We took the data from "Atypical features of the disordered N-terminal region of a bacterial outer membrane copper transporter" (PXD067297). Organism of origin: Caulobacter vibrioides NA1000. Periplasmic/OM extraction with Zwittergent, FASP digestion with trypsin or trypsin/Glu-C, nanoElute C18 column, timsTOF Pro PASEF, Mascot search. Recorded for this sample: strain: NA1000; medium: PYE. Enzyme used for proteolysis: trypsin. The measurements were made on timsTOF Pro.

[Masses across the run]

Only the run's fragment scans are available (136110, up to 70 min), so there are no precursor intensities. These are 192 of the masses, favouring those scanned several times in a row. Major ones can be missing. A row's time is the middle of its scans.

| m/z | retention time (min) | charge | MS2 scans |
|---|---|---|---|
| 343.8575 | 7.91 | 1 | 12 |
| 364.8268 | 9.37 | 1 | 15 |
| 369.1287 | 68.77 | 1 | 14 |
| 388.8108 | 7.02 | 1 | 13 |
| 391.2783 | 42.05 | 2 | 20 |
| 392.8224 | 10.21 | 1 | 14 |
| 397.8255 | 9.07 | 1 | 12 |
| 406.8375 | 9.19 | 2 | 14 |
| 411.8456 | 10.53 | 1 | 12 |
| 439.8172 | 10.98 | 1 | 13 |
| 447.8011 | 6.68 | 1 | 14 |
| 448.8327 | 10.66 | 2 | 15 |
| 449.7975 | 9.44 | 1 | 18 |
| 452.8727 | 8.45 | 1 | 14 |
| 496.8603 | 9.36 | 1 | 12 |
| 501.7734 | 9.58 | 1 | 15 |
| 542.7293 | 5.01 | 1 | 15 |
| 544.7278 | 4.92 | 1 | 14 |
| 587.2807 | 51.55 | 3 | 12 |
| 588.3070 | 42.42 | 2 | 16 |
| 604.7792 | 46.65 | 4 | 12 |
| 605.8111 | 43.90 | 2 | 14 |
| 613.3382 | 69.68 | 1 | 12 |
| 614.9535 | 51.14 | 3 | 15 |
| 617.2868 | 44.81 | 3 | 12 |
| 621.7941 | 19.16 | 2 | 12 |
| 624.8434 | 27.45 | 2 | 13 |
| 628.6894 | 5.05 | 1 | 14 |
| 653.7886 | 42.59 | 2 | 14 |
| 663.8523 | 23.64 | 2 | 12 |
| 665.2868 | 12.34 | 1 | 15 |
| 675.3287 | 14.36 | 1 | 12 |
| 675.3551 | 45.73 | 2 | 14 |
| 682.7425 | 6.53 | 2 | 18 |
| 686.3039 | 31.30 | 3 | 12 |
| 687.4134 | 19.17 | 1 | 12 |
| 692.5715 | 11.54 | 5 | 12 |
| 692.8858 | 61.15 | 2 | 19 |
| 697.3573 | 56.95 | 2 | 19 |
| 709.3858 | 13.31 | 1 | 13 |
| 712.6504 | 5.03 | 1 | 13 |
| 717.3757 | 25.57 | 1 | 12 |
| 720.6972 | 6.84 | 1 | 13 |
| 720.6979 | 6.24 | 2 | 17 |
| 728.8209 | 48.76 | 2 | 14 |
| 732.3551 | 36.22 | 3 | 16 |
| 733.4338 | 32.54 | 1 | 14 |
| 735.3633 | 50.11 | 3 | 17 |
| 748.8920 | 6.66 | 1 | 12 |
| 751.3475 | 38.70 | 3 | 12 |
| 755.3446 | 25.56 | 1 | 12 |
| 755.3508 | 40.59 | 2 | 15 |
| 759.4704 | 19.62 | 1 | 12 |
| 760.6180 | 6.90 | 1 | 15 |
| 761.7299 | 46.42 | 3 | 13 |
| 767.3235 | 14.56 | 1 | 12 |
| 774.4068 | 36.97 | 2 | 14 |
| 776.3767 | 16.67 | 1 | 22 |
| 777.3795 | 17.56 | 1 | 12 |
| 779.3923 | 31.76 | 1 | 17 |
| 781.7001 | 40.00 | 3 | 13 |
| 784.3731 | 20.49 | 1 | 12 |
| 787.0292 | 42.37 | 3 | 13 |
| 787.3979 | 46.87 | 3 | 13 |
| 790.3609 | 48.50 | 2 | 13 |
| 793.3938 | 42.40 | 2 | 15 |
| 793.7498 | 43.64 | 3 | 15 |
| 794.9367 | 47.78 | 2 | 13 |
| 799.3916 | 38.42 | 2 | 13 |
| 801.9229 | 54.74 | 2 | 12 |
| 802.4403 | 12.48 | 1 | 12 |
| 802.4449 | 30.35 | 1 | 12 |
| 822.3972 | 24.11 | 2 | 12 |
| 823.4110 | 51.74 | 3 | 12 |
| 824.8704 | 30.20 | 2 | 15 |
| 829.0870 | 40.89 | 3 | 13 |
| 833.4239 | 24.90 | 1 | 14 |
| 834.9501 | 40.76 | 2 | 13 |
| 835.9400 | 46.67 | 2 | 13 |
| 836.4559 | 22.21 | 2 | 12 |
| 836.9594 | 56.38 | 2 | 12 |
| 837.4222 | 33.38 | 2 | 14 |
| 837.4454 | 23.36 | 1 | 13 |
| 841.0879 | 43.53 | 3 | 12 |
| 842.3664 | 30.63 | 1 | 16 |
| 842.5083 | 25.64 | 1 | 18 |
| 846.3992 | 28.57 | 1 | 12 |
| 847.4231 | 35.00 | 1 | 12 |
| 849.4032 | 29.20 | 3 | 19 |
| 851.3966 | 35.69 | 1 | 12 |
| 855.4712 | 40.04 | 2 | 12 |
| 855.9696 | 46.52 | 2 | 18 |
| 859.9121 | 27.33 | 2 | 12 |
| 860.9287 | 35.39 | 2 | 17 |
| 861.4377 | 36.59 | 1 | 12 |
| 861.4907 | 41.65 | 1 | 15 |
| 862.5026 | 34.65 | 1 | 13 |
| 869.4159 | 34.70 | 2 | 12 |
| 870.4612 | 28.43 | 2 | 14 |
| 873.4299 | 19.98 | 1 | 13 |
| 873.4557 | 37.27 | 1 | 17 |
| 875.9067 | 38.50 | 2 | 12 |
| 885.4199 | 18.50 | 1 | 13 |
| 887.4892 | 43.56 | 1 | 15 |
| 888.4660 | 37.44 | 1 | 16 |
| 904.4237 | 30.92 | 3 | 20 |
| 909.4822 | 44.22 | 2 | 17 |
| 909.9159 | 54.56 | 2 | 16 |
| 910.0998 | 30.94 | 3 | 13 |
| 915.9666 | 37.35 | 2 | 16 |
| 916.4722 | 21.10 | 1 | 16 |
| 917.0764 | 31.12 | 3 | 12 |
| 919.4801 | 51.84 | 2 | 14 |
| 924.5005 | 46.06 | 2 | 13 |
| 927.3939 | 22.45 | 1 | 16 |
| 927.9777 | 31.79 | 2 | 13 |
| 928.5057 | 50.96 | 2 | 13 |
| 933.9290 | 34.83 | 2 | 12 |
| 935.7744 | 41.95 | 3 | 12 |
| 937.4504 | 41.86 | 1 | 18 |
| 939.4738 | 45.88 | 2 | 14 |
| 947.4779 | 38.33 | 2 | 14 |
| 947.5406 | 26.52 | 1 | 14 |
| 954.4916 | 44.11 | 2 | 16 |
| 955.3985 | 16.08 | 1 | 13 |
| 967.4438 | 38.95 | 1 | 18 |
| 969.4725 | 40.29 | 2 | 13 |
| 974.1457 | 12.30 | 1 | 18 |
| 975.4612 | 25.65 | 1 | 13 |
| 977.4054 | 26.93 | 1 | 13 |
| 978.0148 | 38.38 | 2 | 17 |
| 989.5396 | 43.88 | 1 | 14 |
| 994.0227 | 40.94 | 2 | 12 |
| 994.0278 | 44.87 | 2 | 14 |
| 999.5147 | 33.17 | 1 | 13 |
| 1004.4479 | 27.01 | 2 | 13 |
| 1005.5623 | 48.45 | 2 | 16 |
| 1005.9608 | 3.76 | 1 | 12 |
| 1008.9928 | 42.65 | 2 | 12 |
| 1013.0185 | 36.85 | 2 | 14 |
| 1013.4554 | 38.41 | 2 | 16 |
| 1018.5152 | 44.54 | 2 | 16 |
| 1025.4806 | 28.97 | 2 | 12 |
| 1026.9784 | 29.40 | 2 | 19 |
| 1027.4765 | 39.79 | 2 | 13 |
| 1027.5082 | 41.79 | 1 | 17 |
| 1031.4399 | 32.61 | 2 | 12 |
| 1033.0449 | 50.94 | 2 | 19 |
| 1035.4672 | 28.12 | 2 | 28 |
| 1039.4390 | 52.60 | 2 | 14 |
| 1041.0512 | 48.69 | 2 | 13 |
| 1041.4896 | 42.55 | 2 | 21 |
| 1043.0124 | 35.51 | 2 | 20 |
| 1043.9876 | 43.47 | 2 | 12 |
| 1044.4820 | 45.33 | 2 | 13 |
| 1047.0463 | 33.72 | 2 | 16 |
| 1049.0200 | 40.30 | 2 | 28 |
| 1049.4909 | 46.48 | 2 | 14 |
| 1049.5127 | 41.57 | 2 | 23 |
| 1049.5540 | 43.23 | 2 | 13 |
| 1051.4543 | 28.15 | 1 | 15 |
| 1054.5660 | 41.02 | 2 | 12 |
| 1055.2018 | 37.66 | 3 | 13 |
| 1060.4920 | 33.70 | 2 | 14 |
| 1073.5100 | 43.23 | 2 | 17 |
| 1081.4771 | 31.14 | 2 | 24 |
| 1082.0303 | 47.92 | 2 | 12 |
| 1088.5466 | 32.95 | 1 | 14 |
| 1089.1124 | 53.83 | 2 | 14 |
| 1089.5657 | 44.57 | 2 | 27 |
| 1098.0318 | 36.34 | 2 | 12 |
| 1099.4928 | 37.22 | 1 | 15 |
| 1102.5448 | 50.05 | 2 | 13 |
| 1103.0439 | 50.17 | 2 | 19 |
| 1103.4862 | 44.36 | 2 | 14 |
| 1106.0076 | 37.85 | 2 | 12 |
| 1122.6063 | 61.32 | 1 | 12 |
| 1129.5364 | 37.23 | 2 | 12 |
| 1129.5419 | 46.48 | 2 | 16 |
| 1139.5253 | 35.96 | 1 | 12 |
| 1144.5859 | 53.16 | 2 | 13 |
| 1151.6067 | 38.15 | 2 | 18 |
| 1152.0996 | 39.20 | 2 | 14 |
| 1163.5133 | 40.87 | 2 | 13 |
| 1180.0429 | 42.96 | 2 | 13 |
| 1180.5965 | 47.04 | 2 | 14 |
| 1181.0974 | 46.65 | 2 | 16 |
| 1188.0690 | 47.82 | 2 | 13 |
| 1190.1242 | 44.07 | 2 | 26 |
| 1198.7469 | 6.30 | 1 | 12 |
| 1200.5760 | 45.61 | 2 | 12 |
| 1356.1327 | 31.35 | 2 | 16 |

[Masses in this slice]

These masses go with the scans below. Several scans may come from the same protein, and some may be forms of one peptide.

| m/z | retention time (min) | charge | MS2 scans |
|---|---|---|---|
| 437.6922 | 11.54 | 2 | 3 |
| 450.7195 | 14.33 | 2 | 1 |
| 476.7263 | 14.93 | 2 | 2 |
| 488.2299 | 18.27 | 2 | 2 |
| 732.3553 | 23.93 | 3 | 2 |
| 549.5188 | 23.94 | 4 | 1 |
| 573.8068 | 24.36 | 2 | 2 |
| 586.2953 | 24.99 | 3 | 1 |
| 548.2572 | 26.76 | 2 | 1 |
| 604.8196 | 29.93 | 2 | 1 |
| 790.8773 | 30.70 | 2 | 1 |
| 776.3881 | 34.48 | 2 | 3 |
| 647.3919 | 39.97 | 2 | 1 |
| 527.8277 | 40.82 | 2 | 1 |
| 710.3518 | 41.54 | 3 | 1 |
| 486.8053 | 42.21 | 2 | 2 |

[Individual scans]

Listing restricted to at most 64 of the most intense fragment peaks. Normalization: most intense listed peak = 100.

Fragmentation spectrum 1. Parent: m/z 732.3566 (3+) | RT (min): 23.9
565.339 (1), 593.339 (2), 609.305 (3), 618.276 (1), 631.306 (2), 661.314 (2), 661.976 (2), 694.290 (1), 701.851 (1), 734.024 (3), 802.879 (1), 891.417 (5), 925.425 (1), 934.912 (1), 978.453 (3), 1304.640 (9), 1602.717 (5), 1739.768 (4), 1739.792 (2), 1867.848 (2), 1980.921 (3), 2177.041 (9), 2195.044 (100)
Top hit: TLIQHPASMTHSPYTPEER
Match probability: 0.90
Peak identities: [(2195.044, "precursor"), (1304.640, "b12"), (891.417, "y7"), (1602.717, "y14"), (609.305, "b11++"), (1980.921, "y17"), (978.453, "y8"), (631.306, "y5"), (593.339, "b5"), (1867.848, "y16"), (1739.792, "y15"), (925.425, "y16-H2O++")]

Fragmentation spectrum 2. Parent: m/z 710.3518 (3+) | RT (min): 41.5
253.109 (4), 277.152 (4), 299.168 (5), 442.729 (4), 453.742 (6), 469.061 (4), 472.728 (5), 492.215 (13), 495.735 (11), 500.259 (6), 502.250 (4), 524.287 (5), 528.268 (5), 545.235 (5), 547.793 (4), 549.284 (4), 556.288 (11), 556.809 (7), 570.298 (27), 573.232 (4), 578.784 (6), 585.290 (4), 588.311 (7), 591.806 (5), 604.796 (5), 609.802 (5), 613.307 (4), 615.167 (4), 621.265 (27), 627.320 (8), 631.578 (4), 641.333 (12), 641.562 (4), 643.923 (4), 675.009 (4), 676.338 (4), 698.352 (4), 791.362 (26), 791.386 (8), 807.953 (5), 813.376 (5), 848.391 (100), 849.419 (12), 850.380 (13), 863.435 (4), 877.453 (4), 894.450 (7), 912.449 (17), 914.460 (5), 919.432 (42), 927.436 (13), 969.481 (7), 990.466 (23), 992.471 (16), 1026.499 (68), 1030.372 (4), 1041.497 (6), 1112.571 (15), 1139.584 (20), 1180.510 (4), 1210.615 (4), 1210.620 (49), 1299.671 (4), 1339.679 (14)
Top hit: YLGGHGDLVGGIAAGGIEDMAR
Match probability: 0.99
Peak identities: [(848.391, "y8"), (1026.499, "b11"), (1210.620, "b13"), (919.432, "y9"), (621.265, "y5"), (570.298, "b12++"), (791.362, "y7"), (990.466, "y10"), (1139.584, "b12"), (912.449, "b9"), (492.215, "y4"), (641.333, "b14++"), (495.735, "y10++"), (894.450, "b9-H2O"), (969.481, "b10"), (813.376, "b8"), (277.152, "b2"), (698.352, "b16++")]

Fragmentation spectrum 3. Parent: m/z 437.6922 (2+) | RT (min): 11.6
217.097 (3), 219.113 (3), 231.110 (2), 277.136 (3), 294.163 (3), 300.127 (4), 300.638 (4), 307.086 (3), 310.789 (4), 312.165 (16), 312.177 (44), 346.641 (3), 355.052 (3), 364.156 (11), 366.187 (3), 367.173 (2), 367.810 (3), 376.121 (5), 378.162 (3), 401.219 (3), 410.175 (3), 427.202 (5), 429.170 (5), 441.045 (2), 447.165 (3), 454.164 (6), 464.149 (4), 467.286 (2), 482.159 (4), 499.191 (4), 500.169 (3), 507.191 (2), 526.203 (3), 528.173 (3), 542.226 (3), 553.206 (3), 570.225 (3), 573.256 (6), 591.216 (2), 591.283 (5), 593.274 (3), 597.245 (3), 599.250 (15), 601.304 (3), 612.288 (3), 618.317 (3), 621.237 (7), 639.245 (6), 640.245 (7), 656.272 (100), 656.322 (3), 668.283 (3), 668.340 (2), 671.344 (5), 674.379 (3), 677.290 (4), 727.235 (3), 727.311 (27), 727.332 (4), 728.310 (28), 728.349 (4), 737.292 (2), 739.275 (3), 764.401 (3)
Top hit: FAGGDDHR
Match probability: 0.99
Peak identities: [(656.272, "y6"), (312.177, "y2"), (727.311, "y7"), (599.250, "y5"), (364.156, "y7++"), (639.245, "y6-NH3"), (427.202, "y3"), (429.170, "precursor-NH3++"), (300.127, "y5++"), (219.113, "b2"), (542.226, "y4"), (294.163, "y2-H2O"), (410.175, "y3-NH3")]

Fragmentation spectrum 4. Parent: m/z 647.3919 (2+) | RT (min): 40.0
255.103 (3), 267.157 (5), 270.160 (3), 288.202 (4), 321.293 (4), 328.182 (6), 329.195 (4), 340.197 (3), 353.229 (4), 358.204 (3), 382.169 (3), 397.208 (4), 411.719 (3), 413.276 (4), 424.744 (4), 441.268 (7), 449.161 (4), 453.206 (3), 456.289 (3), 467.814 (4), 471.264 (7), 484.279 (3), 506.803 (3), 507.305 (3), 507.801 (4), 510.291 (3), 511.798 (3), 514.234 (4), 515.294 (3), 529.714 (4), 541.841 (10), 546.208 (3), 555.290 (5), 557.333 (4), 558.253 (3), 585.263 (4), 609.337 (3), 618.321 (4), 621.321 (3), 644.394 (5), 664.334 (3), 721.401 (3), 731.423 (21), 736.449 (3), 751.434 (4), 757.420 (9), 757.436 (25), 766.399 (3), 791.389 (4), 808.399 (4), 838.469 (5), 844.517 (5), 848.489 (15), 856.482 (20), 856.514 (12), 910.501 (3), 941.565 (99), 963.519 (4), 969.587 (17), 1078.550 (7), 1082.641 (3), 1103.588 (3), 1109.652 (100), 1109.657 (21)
Top hit: AIPAPISGVIVEK
Match probability: 0.99
Peak identities: [(941.565, "y9"), (1109.657, "y11"), (731.423, "y7"), (441.268, "int(VIVE)"), (644.394, "y6"), (844.517, "y8"), (507.305, "y10++ isotope"), (506.803, "y10++")]

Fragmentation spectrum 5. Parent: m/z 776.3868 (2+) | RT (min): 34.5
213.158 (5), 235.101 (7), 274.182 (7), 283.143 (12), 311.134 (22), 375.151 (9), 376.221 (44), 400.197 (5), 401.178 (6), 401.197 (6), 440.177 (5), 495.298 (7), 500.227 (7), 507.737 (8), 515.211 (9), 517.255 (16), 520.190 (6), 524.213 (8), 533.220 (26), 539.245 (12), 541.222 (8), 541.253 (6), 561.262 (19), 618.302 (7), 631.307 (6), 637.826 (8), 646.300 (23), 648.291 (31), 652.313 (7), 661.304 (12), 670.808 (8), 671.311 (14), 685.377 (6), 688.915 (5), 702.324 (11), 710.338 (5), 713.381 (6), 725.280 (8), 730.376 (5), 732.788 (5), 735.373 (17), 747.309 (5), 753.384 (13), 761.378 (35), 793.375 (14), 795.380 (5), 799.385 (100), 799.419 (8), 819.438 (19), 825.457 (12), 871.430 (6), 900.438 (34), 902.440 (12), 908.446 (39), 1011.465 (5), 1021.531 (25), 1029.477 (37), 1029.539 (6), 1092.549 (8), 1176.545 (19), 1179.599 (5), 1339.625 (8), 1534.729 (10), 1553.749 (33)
Top hit: IVYFETPANPNMR
Match probability: 0.99
Peak identities: [(799.385, "y7"), (376.221, "b3"), (1029.477, "y9"), (900.438, "y8"), (1176.545, "y10"), (735.373, "b6-H2O"), (517.255, "y4"), (753.384, "b6"), (539.245, "int(VYFE)"), (661.304, "y11-H2O++"), (702.324, "y6"), (1339.625, "y11"), (500.227, "y4-NH3"), (631.307, "y5"), (400.197, "y7++"), (213.158, "b2"), (1011.465, "y9-H2O")]

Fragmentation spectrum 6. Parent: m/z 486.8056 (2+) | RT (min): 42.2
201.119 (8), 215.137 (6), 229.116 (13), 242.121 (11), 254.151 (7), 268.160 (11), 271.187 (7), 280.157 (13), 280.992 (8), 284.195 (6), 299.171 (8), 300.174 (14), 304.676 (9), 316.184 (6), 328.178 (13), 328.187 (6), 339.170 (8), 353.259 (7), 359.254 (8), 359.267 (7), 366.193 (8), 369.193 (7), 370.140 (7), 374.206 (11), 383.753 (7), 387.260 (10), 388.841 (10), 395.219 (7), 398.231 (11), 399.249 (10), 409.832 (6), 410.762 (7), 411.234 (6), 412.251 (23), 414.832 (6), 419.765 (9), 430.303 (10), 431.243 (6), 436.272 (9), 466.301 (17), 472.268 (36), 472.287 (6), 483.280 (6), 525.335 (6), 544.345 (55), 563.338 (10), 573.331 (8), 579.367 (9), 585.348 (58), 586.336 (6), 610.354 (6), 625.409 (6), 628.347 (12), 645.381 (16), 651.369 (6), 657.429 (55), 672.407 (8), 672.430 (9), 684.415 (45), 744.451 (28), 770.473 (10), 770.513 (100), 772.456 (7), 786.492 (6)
Top hit: TTLLNALVK
Match probability: 0.98
Peak identities: [(770.513, "y7"), (657.429, "y6"), (544.345, "y5"), (430.303, "y4"), (299.171, "int(LNA)"), (359.267, "y3"), (284.195, "int(ALV)"), (316.184, "b3")]

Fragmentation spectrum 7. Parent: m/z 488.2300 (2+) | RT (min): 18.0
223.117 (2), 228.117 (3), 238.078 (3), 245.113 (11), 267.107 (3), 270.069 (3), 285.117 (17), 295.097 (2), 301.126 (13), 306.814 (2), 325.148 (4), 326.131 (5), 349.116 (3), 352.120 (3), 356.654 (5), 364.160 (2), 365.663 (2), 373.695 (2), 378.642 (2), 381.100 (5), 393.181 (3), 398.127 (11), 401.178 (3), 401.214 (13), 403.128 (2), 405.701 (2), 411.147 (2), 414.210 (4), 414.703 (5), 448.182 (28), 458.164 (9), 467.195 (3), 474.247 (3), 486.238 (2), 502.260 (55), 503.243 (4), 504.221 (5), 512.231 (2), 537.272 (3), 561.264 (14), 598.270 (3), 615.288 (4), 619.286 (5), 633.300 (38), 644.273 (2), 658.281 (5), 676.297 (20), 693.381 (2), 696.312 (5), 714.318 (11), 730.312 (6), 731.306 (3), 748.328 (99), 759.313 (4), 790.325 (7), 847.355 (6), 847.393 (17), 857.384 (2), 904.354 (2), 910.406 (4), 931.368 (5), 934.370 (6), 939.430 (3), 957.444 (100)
Top hit: QVDMTRPE
Match probability: 0.99
Peak identities: [(748.328, "y6"), (502.260, "y4"), (633.300, "y5"), (847.393, "y7"), (401.214, "y3"), (714.318, "b6-NH3"), (245.113, "y2"), (730.312, "y6-H2O"), (414.703, "b7++"), (326.131, "b3-NH3"), (504.221, "int(DMTR)"), (325.148, "b3-H2O"), (615.288, "y5-H2O"), (731.306, "y6-NH3"), (365.663, "y6-H2O++"), (405.701, "b7-H2O++")]

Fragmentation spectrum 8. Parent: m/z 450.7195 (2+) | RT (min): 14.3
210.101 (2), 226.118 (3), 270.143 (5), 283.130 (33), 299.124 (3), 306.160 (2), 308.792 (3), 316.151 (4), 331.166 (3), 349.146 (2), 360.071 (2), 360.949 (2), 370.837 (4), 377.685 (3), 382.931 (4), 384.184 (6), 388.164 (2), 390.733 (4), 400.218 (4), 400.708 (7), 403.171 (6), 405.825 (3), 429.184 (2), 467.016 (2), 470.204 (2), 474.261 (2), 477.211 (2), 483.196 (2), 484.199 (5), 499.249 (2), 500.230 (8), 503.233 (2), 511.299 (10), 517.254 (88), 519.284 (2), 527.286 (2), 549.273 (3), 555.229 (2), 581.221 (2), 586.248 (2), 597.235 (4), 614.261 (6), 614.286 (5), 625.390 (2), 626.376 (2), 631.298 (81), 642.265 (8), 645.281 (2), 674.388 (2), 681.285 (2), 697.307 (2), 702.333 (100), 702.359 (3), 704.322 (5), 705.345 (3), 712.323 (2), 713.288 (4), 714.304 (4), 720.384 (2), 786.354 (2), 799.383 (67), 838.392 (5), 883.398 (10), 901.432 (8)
Relative to scan 5, the neutral mass is about 651.33 Da lighter. Recurring here: that scan's y4, y5, y6 and y7.
Top hit: TPANPNMR
Match probability: 0.99
Peak identities: [(702.333, "y6"), (517.254, "y4"), (631.298, "y5"), (799.383, "y7"), (500.230, "y4-NH3"), (384.184, "b4"), (614.261, "y5-NH3"), (403.171, "y3-NH3"), (270.143, "b3"), (316.151, "y5++"), (306.160, "y2")]

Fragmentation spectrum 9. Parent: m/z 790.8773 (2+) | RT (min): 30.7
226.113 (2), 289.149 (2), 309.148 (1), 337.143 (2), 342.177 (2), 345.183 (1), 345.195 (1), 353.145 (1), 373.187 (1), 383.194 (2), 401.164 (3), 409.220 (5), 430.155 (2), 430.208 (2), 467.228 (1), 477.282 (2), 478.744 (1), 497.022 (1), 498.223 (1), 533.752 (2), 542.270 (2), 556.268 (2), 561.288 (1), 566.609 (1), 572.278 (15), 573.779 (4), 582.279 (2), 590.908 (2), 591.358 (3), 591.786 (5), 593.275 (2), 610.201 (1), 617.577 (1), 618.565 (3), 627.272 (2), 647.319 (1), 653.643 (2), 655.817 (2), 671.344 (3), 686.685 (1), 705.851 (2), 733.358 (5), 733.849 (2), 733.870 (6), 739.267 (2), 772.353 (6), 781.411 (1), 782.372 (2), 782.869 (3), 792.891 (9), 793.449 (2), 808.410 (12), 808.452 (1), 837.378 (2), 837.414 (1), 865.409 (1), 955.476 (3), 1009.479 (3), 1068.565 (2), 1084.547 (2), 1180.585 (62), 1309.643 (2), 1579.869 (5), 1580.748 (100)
Top hit: DGVEPQFHVYAYR
Match probability: 0.99
Peak identities: [(1580.748, "precursor"), (1180.585, "y9"), (572.278, "y4"), (808.410, "y6"), (733.358, "y12++"), (409.220, "y3"), (401.164, "b4"), (671.344, "y5"), (955.476, "y7"), (1009.479, "b9"), (533.752, "y8-NH3++"), (383.194, "int(GVEP)"), (582.279, "y9-NH3++"), (1309.643, "y10"), (542.270, "y8++"), (782.372, "precursor-NH3++"), (498.223, "b5"), (373.187, "int(PQF)")]

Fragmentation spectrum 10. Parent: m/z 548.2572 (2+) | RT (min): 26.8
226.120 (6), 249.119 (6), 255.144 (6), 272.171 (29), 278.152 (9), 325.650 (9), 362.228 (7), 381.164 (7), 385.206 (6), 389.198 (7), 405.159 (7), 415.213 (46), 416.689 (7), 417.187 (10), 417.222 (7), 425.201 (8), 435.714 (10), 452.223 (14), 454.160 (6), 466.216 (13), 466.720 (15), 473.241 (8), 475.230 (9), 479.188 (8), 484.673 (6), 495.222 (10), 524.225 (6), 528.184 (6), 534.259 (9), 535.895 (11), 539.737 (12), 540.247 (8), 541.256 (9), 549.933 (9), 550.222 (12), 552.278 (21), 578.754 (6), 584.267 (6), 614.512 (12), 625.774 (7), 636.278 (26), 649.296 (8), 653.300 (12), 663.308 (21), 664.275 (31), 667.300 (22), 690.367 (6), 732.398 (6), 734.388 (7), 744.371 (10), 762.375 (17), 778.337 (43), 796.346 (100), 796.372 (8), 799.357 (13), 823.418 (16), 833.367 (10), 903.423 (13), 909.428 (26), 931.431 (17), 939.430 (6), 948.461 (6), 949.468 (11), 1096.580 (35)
Top hit: WLEDHPAVE
Match probability: 0.99
Peak identities: [(796.346, "y7"), (415.213, "y4"), (778.337, "b6"), (272.171, "a2"), (909.428, "y8"), (667.300, "y6"), (552.278, "y5"), (539.737, "precursor-NH3++"), (495.222, "int(LEDH)"), (534.259, "y5-H2O"), (425.201, "b7++"), (649.296, "y6-H2O"), (479.188, "int(EDHP)"), (948.461, "b8")]

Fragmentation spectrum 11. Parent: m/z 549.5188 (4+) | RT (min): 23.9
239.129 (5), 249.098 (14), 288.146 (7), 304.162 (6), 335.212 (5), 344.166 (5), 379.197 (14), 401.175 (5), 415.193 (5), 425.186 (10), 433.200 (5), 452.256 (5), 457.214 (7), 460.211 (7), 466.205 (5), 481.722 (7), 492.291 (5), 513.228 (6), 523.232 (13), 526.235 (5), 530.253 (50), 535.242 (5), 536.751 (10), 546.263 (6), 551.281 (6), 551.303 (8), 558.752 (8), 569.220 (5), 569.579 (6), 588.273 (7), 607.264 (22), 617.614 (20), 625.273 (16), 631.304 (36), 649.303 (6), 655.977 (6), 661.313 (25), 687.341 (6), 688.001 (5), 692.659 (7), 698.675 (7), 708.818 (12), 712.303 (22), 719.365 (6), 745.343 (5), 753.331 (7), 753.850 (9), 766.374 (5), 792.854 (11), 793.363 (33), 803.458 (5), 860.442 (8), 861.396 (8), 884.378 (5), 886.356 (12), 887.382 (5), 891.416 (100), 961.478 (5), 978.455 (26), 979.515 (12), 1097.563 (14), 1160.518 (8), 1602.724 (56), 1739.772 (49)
The same neutral mass as scan 1, at another charge and at about the same time. Shared peaks include that scan's y5, y7, y8, y14 and y15.
Top hit: TLIQHPASMTHSPYTPEER
Match probability: 0.99
Peak identities: [(891.416, "y7"), (1602.724, "y14"), (530.253, "y4"), (1739.772, "y15"), (631.304, "y5"), (793.363, "y14-NH3++"), (978.455, "y8"), (625.273, "int(PASMTH)"), (979.515, "b9"), (708.818, "y12-H2O++"), (792.854, "y14-H2O++"), (861.396, "y15-H2O++"), (753.331, "y13++"), (698.675, "y18+++"), (513.228, "y4-NH3"), (304.162, "y2"), (433.200, "y3"), (492.291, "int(LIQH)"), (961.478, "b9-H2O"), (415.193, "y3-H2O")]

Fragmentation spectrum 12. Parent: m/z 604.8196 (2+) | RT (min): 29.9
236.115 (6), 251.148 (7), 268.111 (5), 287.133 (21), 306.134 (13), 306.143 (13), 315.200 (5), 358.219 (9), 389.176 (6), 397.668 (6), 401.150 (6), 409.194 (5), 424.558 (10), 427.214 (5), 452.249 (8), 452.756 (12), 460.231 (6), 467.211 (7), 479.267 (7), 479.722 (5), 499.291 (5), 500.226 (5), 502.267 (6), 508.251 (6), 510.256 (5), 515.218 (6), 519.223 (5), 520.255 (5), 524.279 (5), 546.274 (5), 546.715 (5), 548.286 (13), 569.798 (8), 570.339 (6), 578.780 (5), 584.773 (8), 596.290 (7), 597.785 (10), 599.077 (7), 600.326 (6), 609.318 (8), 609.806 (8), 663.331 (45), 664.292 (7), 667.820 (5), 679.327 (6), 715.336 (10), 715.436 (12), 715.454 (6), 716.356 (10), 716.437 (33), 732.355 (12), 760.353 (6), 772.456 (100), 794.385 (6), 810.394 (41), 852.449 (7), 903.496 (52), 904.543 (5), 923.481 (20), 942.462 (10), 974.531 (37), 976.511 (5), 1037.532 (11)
Top hit: AYAMGPTSAVLK
Match probability: 0.90
Peak identities: [(772.456, "y8"), (903.496, "y9"), (974.531, "y10"), (306.143, "b3"), (715.436, "y7"), (358.219, "y7++"), (452.249, "y9++")]

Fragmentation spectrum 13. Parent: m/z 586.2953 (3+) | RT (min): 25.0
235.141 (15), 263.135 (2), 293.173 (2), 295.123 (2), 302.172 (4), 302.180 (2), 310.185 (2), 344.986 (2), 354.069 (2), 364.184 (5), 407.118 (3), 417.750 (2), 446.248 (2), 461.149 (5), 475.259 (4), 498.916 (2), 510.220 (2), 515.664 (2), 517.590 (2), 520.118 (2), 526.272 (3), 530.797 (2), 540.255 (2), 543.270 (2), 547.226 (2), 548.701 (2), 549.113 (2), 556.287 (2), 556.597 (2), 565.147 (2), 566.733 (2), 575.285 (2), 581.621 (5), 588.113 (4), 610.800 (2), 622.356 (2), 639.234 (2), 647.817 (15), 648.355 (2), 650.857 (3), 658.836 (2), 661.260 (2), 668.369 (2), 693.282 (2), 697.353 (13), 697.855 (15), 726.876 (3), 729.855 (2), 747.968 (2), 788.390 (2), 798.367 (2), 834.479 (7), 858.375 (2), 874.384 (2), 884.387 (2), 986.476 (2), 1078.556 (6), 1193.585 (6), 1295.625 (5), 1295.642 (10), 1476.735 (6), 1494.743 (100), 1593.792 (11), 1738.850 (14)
Top hit: YVTVTDEDGRPLTYK
Match probability: 0.99
Peak identities: [(1494.743, "y13"), (647.817, "y11++"), (235.141, "a2"), (697.855, "y12++ isotope"), (697.353, "y12++"), (1593.792, "y14"), (834.479, "y7"), (1476.735, "y13-H2O"), (1193.585, "y10"), (1078.556, "y9"), (364.184, "b3"), (461.149, "int(TDED)"), (302.172, "int(TVT)"), (475.259, "y8++"), (788.390, "y14-H2O++"), (263.135, "b2"), (498.916, "y13+++"), (302.180, "y5-H2O++"), (417.750, "y7++")]

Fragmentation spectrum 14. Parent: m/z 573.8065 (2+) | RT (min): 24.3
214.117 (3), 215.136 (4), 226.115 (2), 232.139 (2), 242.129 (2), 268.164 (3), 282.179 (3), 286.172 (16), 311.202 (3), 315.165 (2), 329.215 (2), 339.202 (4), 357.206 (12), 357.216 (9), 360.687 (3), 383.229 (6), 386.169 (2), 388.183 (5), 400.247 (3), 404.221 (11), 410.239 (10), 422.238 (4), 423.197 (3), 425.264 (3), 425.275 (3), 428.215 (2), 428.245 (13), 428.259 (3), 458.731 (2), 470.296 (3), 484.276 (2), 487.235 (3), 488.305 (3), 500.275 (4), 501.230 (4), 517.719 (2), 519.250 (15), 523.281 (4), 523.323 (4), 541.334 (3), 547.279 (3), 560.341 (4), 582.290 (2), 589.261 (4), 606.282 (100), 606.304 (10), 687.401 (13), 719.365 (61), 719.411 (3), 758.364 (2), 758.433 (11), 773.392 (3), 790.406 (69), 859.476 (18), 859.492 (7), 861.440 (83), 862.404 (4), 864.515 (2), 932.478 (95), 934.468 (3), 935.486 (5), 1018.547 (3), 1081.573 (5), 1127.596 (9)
Top hit: TLAAAISDQTR
Match probability: 0.99
Peak identities: [(606.282, "y5"), (932.478, "y9"), (861.440, "y8"), (790.406, "y7"), (719.365, "y6"), (286.172, "b3"), (519.250, "y4"), (428.245, "b5"), (404.221, "y3"), (410.239, "b5-H2O"), (357.216, "b4"), (523.323, "b6-H2O"), (339.202, "b4-H2O"), (215.136, "b2"), (523.281, "y10++"), (589.261, "y5-NH3"), (773.392, "y7-NH3"), (541.334, "b6"), (268.164, "b3-H2O"), (214.117, "int(AAA)"), (329.215, "a4")]

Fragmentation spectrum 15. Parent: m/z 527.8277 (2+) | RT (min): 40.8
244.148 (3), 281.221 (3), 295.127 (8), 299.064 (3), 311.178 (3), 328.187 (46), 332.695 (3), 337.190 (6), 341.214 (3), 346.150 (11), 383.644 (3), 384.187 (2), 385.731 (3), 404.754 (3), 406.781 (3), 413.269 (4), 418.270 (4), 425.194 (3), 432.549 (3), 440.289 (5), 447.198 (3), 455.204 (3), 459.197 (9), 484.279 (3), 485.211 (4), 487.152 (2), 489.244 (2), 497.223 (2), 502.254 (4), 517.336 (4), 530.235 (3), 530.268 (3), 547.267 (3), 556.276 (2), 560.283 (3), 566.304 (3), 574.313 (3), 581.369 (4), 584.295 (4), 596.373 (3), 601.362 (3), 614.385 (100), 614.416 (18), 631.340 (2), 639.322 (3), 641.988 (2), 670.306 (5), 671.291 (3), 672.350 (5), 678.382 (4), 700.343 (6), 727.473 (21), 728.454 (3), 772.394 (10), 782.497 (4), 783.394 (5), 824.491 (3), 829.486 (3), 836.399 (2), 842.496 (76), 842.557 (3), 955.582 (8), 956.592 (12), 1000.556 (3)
Top hit: VLDLPVGTIK
Match probability: 0.99
Peak identities: [(614.385, "y6"), (842.496, "y8"), (328.187, "b3"), (727.473, "y7"), (955.582, "y9"), (418.270, "y4"), (517.336, "y5"), (824.491, "y8-H2O"), (596.373, "y6-H2O")]

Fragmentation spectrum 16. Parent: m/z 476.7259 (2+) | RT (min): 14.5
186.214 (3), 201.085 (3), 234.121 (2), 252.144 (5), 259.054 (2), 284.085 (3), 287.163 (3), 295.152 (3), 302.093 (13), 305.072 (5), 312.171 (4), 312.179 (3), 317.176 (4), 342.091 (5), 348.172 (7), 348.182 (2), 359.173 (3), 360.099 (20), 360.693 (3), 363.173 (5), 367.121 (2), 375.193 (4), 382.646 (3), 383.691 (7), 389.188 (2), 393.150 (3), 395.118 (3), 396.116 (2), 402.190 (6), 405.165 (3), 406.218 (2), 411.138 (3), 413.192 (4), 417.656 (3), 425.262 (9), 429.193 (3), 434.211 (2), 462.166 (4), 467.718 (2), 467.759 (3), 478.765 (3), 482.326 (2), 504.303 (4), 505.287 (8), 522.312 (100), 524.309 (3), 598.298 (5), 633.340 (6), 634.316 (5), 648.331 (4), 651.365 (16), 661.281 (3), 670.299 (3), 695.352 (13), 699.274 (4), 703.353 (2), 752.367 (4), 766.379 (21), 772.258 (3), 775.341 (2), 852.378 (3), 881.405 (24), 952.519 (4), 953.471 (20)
Top hit: ADDEPLHR
Match probability: 0.99
Peak identities: [(522.312, "y4"), (881.405, "y7"), (766.379, "y6"), (360.099, "int(DDE)"), (651.365, "y5"), (302.093, "b3"), (425.262, "y3"), (505.287, "y4-NH3"), (383.691, "y6++"), (633.340, "y5-H2O"), (634.316, "y5-NH3"), (342.091, "int(DDE-H2O)"), (504.303, "y4-H2O"), (317.176, "y5-H2O++"), (284.085, "b3-H2O"), (312.179, "y2"), (295.152, "y2-NH3"), (467.718, "precursor-H2O++")]

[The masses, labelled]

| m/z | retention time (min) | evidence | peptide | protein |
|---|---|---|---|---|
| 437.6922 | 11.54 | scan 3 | FAGGDDHR | Uncharacterized protein (A0A0H3C9L7) |
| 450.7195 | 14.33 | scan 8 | TPANPNMR | L-methionine gamma-lyase (A0A0H3CCV9) |
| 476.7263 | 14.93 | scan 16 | ADDEPLHR | Uncharacterized protein (A0A0H3C9L7) |
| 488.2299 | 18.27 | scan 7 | QVDMTRPE | L-methionine gamma-lyase (A0A0H3CCV9) |
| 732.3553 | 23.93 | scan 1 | TLIQHPASMTHSPYTPEER | L-methionine gamma-lyase (A0A0H3CCV9) |
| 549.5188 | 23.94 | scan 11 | TLIQHPASMTHSPYTPEER | L-methionine gamma-lyase (A0A0H3CCV9) |
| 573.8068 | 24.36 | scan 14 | TLAAAISDQTR | L-methionine gamma-lyase (A0A0H3CCV9) |
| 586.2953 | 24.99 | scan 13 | YVTVTDEDGRPLTYK | Uncharacterized protein (A0A0H3C9L7) |
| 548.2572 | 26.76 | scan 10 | WLEDHPAVE | L-methionine gamma-lyase (A0A0H3CCV9) |
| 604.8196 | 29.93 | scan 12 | AYAMGPTSAVLK | Malate synthase (A0A0H3C7J5) |
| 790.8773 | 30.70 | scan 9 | DGVEPQFHVYAYR | Cobalt-zinc-cadmium resistance protein czcB (A0A0H3CAR0) |
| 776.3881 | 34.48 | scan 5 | IVYFETPANPNMR | L-methionine gamma-lyase (A0A0H3CCV9) |
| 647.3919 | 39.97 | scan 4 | AIPAPISGVIVEK | Cobalt-zinc-cadmium resistance protein czcB (A0A0H3CAR0) |
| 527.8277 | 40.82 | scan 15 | VLDLPVGTIK | Malate synthase (A0A0H3C7J5) |
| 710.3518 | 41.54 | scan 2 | YLGGHGDLVGGIAAGGIEDMAR | L-methionine gamma-lyase (A0A0H3CCV9) |
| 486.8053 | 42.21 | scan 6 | TTLLNALVK | Type IV secretory pathway, VirB11 ATPase (A0A0H3C9Y5) |

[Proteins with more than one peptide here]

- Scans 1, 2, 5, 7, 8, 10, 11 and 14: 7 peptides of L-methionine gamma-lyase (CCNA_03271, A0A0H3CCV9). These scans cover residues 132-163, 210-231, 277-285 and 344-362 of its 401 residues.
- Scans 3, 13 and 16: 3 peptides of Uncharacterized protein (CCNA_01520, A0A0H3C9L7). These scans cover residues 18-25, 84-91 and 102-116 of its 124 residues.
- Scans 4 and 9: 2 peptides of Cobalt-zinc-cadmium resistance protein czcB (CCNA_02472, A0A0H3CAR0). These scans cover residues 69-81 and 232-244 of its 420 residues.
- Scans 12 and 15: 2 peptides of Malate synthase (CCNA_01843, A0A0H3C7J5). These scans cover residues 152-163 and 234-243 of its 525 residues.